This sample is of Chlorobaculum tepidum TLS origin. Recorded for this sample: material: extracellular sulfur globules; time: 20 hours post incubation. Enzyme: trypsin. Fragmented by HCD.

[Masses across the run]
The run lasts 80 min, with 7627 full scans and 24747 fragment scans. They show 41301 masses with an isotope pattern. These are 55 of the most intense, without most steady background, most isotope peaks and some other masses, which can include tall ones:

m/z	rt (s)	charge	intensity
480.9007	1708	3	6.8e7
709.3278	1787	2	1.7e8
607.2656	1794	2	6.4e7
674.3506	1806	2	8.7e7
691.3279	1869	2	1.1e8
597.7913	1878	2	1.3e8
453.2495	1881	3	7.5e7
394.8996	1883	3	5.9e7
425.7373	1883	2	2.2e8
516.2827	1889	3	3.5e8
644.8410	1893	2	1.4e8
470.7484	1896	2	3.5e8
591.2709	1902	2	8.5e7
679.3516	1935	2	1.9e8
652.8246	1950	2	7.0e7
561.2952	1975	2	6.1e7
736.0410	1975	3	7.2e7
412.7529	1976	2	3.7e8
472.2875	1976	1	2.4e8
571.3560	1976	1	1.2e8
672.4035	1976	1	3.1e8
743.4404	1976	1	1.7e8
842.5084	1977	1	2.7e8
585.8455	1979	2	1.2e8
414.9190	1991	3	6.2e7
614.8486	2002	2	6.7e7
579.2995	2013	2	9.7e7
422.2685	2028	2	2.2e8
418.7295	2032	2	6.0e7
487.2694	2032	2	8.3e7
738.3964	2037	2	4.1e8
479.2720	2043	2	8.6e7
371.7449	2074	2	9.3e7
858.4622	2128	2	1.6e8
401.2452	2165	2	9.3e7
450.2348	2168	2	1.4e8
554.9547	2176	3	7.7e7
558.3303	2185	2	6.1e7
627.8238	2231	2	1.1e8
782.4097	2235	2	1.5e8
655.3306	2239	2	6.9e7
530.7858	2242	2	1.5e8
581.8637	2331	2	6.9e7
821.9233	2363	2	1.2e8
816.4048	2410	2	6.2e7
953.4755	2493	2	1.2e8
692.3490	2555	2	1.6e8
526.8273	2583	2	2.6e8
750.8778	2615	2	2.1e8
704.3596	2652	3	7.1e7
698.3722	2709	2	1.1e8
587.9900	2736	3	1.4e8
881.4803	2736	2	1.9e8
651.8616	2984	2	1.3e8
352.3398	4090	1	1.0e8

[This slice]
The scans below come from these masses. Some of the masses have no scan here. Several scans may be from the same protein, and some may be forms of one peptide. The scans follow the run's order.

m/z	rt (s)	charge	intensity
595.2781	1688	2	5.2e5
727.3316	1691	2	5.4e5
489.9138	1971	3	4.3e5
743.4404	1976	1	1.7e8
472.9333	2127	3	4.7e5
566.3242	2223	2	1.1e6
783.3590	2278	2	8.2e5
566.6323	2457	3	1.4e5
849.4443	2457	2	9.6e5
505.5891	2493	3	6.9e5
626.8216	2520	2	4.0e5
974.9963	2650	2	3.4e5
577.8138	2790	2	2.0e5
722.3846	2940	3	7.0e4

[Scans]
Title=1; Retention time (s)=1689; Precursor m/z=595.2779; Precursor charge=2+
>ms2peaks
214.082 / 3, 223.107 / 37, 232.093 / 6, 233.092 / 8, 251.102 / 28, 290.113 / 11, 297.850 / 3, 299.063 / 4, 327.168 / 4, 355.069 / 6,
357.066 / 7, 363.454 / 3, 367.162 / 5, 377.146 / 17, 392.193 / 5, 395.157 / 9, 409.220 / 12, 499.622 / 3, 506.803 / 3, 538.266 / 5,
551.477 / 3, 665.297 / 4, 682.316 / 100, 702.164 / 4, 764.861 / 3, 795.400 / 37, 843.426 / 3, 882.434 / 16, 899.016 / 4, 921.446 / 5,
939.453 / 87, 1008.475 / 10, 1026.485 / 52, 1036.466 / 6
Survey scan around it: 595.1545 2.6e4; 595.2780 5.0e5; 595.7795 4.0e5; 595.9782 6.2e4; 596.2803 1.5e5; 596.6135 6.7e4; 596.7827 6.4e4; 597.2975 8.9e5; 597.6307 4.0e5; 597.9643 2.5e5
Peak identities:
409.220 → y3
538.266 → y4
682.316 → y6
795.400 → y7
882.434 → y8
939.453 → y9
1026.485 → y10
251.102 → b2
395.157 → b4
392.193 → y3-NH3
921.446 → y9-H2O
1008.475 → y10-H2O
233.092 → b2-H2O
290.113 → b3-H2O
377.146 → b4-H2O
223.107 → a2
367.162 → a4
214.082 → SGS-H2O internal
232.093 → SGS internal
Likeliest peptide: YSGSISGEYAR
Est. probability: 99%

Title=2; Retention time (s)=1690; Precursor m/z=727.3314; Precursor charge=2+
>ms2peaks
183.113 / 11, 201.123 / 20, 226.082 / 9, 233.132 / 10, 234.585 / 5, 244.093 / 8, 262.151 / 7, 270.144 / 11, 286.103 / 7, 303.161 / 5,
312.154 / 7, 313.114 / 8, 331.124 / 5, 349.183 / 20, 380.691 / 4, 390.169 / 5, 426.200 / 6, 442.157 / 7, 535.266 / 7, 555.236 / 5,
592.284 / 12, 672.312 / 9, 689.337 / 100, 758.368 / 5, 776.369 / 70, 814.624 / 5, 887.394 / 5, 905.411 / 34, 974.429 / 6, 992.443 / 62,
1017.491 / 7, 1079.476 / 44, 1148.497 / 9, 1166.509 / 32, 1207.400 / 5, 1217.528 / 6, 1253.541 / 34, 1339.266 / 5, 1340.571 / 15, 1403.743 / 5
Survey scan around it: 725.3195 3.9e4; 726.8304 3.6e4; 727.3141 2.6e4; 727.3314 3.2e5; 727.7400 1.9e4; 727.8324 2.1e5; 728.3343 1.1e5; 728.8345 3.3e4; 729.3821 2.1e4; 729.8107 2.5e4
Peak identities:
262.151 → y2
349.183 → y3
535.266 → y4
592.284 → y5
689.337 → y6
776.369 → y7
905.411 → y8
992.443 → y9
1079.476 → y10
1166.509 → y11
1253.541 → y12
1340.571 → y13
201.123 → b2
672.312 → y6-NH3
887.394 → y8-H2O
974.429 → y9-H2O
1148.497 → y11-H2O
183.113 → b2-H2O
270.144 → b3-H2O
Likeliest peptide: LSSSSSESPGWSSR
Est. probability: 99%

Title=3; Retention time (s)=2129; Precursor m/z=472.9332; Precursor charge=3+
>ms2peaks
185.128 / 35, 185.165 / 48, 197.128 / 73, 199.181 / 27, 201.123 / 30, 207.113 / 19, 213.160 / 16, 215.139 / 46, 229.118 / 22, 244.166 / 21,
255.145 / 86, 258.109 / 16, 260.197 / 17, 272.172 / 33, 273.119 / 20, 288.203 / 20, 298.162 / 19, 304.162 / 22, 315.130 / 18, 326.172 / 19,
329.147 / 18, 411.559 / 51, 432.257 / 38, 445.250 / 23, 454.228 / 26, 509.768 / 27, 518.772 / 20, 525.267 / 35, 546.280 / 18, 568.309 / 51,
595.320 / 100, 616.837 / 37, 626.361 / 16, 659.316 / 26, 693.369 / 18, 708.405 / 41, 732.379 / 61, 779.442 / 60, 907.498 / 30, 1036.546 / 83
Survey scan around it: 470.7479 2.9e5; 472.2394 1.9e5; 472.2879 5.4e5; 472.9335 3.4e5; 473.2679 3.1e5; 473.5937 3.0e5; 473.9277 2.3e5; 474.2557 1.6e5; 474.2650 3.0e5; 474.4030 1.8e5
Peak identities:
304.162 → y2
432.257 → y3
595.320 → y4
298.162 → y4++
708.405 → y5
779.442 → y6
907.498 → y7
1036.546 → y8
518.772 → y8++
568.309 → y9++
616.837 → y10++
411.559 → y10+++
185.128 → b2
445.250 → y7-H2O++
509.768 → y8-H2O++
197.128 → PV internal
201.123 → VE-CO internal
229.118 → VE internal
258.109 → EQ internal
326.172 → PVE internal
329.147 → EQA internal
454.228 → PVEQ internal
525.267 → PVEQA internal
Likeliest peptide: ALPVEQAIYKER
Est. probability: 99%

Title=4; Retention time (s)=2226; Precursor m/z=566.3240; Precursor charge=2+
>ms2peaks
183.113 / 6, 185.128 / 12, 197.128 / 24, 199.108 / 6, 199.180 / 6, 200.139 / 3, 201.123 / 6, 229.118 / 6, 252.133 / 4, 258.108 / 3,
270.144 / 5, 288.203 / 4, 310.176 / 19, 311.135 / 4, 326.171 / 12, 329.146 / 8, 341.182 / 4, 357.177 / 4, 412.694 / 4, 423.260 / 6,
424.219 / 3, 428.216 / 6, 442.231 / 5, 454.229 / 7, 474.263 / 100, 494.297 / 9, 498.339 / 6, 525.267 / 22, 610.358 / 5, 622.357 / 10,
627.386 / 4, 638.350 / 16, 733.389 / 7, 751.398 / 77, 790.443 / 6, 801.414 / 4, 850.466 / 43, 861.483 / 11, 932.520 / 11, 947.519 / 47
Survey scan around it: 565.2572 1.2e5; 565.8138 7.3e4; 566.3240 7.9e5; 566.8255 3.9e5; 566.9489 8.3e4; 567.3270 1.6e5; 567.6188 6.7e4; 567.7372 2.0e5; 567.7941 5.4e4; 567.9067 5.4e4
Against scan 3, this peptide measures about 285.14 Da lighter. The peaks in common include that scan's b2. Shifted by that mass: that scan's y4 to 310.176 (y2 here), y5 to 423.260 (y3 here), y6 to 494.297 (y4 here), y7 to 622.357 (y5 here), y8 to 751.398 (y6 here).
Peak identities:
310.176 → y2
423.260 → y3
494.297 → y4
622.357 → y5
751.398 → y6
850.466 → y7
947.519 → y8
474.263 → y8++
185.128 → b2
638.350 → b6
733.389 → y6-H2O
610.358 → a6
197.128 → PV internal
201.123 → VE-CO internal
229.118 → VE internal
258.108 → EQ internal
311.135 → EQA-H2O internal
326.171 → PVE internal
329.146 → EQA internal
357.177 → VEQ internal
428.216 → VEQA internal
442.231 → EQAI internal
454.229 → PVEQ internal
525.267 → PVEQA internal
Likeliest peptide: ALPVEQAIYK
Est. probability: 99%
Likely also present: TPAAYEPILR, charge 2, m/z 565.81; its peaks: b2 199.108, b3 270.144, y2 288.203, b4 341.182, y4 498.339, y5 627.386, y6 790.443, y7 861.483, y8 932.520

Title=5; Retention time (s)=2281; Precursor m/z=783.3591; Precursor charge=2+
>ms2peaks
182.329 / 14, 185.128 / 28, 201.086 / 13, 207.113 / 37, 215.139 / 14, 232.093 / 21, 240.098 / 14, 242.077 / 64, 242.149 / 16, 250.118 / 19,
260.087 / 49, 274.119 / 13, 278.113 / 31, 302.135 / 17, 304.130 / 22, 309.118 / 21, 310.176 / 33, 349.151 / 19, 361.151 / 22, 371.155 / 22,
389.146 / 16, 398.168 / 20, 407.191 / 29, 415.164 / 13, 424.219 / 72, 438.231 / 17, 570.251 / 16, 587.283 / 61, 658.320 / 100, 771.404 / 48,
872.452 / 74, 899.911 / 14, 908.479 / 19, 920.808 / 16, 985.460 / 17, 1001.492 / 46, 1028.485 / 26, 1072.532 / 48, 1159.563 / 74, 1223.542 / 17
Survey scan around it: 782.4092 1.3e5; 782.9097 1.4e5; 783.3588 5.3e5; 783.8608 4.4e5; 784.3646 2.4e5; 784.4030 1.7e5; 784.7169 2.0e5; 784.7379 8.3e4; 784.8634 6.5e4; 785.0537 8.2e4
Peak identities:
310.176 → y2
424.219 → y3
587.283 → y4
658.320 → y5
771.404 → y6
872.452 → y7
1001.492 → y8
1072.532 → y9
1159.563 → y10
260.087 → b3
407.191 → y3-NH3
570.251 → y4-NH3
242.077 → b3-H2O
389.146 → b4-H2O
232.093 → a3
185.128 → IA internal
201.086 → AE internal
215.139 → TI internal
250.118 → YN-CO internal
278.113 → YN internal
302.135 → AET internal
349.151 → AYN internal
Likeliest peptide: DGSFSAETIAYNYK
Est. probability: 99%

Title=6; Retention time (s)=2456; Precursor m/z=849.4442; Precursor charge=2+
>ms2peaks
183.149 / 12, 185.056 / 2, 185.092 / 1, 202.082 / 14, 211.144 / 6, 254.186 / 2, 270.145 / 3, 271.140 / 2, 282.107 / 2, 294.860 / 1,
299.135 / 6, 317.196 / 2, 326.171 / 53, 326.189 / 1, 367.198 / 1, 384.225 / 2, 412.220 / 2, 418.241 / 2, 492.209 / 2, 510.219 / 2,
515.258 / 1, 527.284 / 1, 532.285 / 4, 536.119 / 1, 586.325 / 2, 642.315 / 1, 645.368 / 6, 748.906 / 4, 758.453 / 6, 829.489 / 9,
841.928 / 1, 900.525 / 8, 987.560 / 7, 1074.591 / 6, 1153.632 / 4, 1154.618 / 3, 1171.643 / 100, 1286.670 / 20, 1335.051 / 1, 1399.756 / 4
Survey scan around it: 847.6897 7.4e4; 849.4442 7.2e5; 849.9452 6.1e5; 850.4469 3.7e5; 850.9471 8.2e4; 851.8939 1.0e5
Peak identities:
317.196 → y3
418.241 → y4
532.285 → y5
645.368 → y6
758.453 → y7
829.489 → y8
900.525 → y9
987.560 → y10
1074.591 → y11
1171.643 → y12
586.325 → y12++
1286.670 → y13
1399.756 → y14
748.906 → y15++
202.082 → b2
299.135 → b3
412.220 → b4
515.258 → y5-NH3
1153.632 → y12-H2O
1154.618 → y12-NH3
185.056 → b2-NH3
282.107 → b3-NH3
510.219 → b5-NH3
271.140 → a3
384.225 → a4
183.149 → PL-CO internal
185.092 → PS internal
211.144 → PL internal
326.171 → PLD internal
527.284 → PSSAAL internal
Likeliest peptide: SNPLDPSSAALLNTAAR
Est. probability: 99%

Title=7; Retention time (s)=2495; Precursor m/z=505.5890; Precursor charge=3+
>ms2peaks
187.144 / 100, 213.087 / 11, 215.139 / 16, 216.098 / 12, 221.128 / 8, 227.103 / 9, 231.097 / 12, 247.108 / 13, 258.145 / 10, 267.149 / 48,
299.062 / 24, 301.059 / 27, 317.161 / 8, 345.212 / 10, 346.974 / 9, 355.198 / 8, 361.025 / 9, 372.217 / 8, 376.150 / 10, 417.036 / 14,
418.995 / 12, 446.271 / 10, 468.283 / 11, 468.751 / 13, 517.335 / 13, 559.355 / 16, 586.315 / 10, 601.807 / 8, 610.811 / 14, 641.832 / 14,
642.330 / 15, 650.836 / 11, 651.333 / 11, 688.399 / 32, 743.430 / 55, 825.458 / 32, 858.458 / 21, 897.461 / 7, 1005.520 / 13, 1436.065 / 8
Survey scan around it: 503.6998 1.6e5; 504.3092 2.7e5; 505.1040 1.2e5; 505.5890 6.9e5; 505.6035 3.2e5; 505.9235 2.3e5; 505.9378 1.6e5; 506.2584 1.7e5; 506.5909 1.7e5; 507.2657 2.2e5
Peak identities:
517.335 → y4
743.430 → y6
372.217 → y6++
858.458 → y7
1005.520 → y8
610.811 → y11++
258.145 → y2-H2O
601.807 → y11-H2O++
267.149 → a2
216.098 → GGT internal
355.198 → PEK internal
468.283 → PEKL internal
Likeliest peptide: FFGGTFDPEKLEK
Est. probability: 90%
Likely also present: TIEAFQHELASIR, charge 3, m/z 505.60; its peaks: b2 215.139, y4 446.271, y5 559.355, y6 688.399, y7 825.458

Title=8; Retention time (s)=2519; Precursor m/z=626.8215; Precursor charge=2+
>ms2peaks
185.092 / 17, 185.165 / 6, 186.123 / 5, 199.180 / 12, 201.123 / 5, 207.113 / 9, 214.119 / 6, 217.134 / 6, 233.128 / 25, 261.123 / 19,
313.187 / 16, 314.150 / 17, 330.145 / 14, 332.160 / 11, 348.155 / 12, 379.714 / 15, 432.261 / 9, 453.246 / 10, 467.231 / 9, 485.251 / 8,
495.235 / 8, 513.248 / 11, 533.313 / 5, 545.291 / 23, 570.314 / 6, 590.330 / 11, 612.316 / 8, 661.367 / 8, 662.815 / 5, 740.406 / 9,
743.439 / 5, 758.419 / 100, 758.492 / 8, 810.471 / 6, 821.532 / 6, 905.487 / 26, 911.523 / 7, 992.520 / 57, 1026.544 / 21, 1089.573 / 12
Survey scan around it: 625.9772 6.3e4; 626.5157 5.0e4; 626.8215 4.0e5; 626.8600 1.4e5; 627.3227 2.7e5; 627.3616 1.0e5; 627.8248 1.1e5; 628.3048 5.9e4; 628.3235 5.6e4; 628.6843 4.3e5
Peak identities:
432.261 → y3
533.313 → y4
590.330 → y5
661.367 → y6
758.419 → y7
379.714 → y7++
905.487 → y8
453.246 → y8++
992.520 → y9
1089.573 → y10
545.291 → y10++
261.123 → b2
348.155 → b3
740.406 → y7-H2O
330.145 → b3-H2O
233.128 → a2
185.092 → PS internal
314.150 → PSF-H2O internal
332.160 → PSF internal
513.248 → PAGTW internal
612.316 → PAGTWV internal
Likeliest peptide: YPSFPAGTWVK
Est. probability: 99%

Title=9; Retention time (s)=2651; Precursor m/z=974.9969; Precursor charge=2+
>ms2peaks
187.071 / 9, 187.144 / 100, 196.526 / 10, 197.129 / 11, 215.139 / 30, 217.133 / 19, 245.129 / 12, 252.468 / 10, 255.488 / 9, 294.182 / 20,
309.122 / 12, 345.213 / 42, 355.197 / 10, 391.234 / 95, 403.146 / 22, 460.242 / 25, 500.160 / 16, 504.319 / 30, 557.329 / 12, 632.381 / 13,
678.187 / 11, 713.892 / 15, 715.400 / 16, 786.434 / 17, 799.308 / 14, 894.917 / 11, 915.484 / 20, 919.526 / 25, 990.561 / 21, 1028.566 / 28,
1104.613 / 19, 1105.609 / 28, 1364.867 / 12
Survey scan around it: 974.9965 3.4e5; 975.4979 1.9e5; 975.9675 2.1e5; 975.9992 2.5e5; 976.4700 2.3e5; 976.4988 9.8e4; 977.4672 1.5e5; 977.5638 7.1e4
Peak identities:
294.182 → y2
391.234 → y3
504.319 → y4
632.381 → y5
919.526 → y8
990.561 → y9
1104.613 → y10
215.139 → b2
197.129 → b2-H2O
355.197 → b4-H2O
187.144 → a2
187.071 → GE internal
217.133 → PF-CO internal
245.129 → PF internal
403.146 → TGED internal
Likeliest peptide: TITGEDDLNATSVQLPFK
Est. probability: 90%

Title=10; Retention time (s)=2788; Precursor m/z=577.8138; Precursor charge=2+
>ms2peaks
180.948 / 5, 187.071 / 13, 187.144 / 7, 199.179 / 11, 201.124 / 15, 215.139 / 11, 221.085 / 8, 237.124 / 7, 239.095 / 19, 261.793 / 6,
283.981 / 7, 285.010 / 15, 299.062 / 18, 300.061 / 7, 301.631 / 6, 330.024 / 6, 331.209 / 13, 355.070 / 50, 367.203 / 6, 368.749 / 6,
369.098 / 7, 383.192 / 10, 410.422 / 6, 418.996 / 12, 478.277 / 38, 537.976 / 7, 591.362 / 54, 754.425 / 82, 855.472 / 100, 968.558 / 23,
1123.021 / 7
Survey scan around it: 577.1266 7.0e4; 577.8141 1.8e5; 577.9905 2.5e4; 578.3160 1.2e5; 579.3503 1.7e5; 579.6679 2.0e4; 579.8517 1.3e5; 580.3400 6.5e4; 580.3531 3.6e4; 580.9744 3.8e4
Peak identities:
331.209 → y3
478.277 → y4
591.362 → y5
754.425 → y6
855.472 → y7
968.558 → y8
187.071 → b2
383.192 → b4-H2O
187.144 → IT-CO internal
215.139 → IT internal
Likeliest peptide: ADITYLFGVR
Est. probability: 99%

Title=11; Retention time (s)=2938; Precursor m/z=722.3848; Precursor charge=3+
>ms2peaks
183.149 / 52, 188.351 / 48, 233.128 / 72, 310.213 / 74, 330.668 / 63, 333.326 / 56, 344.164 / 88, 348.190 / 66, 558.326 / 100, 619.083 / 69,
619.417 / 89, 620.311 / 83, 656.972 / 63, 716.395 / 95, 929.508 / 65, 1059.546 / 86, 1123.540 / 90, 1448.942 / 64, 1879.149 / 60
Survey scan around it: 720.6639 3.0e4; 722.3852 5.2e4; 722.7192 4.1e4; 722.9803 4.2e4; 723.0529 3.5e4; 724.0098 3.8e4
Peak identities:
348.190 → y3
558.326 → y5
716.395 → y7
1123.540 → y10
310.213 → b3
619.417 → b6
929.508 → b8
1059.546 → y10-CH4SO
183.149 → a2
344.164 → PVM[Oxidation] internal
620.311 → PVM[Oxidation]YL internal
Likeliest peptide: LPVLPVM[Oxidation]YLPYM[Oxidation]SAPISNK
Est. probability: 90%

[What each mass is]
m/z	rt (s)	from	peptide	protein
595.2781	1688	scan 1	YSGSISGEYAR	LPS-assembly protein LptD central domain-containing protein (Q8KF09)
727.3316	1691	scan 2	LSSSSSESPGWSSR	LPS-assembly protein LptD central domain-containing protein (Q8KF09)
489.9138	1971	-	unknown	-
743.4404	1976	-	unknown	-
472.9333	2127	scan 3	ALPVEQAIYKER	LPS-assembly protein LptD central domain-containing protein (Q8KF09)
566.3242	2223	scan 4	ALPVEQAIYK	LPS-assembly protein LptD central domain-containing protein (Q8KF09)
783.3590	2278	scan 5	DGSFSAETIAYNYK	LPS-assembly protein LptD central domain-containing protein (Q8KF09)
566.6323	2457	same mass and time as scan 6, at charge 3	SNPLDPSSAALLNTAAR	LPS-assembly protein LptD central domain-containing protein (Q8KF09)
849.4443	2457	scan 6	SNPLDPSSAALLNTAAR	LPS-assembly protein LptD central domain-containing protein (Q8KF09)
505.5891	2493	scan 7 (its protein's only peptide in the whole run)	FFGGTFDPEKLEK	DUF4177 domain-containing protein (Q8KF47) (rests on one peptide)
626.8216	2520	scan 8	YPSFPAGTWVK	DUF1318 domain-containing protein (Q8KBR2)
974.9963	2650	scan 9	TITGEDDLNATSVQLPFK	LPS-assembly protein LptD central domain-containing protein (Q8KF09)
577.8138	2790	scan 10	ADITYLFGVR	DUF4412 domain-containing protein (Q8KCD3)
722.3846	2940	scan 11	LPVLPVM[Oxidation]YLPYM[Oxidation]SAPISNK	LPS-assembly protein LptD central domain-containing protein (Q8KF09)

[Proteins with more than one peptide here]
- Scans 1, 2, 3, 4, 5, 6, 9 and 11: 8 peptides of LPS-assembly protein LptD central domain-containing protein (CT0523, Q8KF09). These scans cover residues 161-174, 264-282, 343-353, 467-480, 538-555, 829-840 and 868-884 of its 963 residues.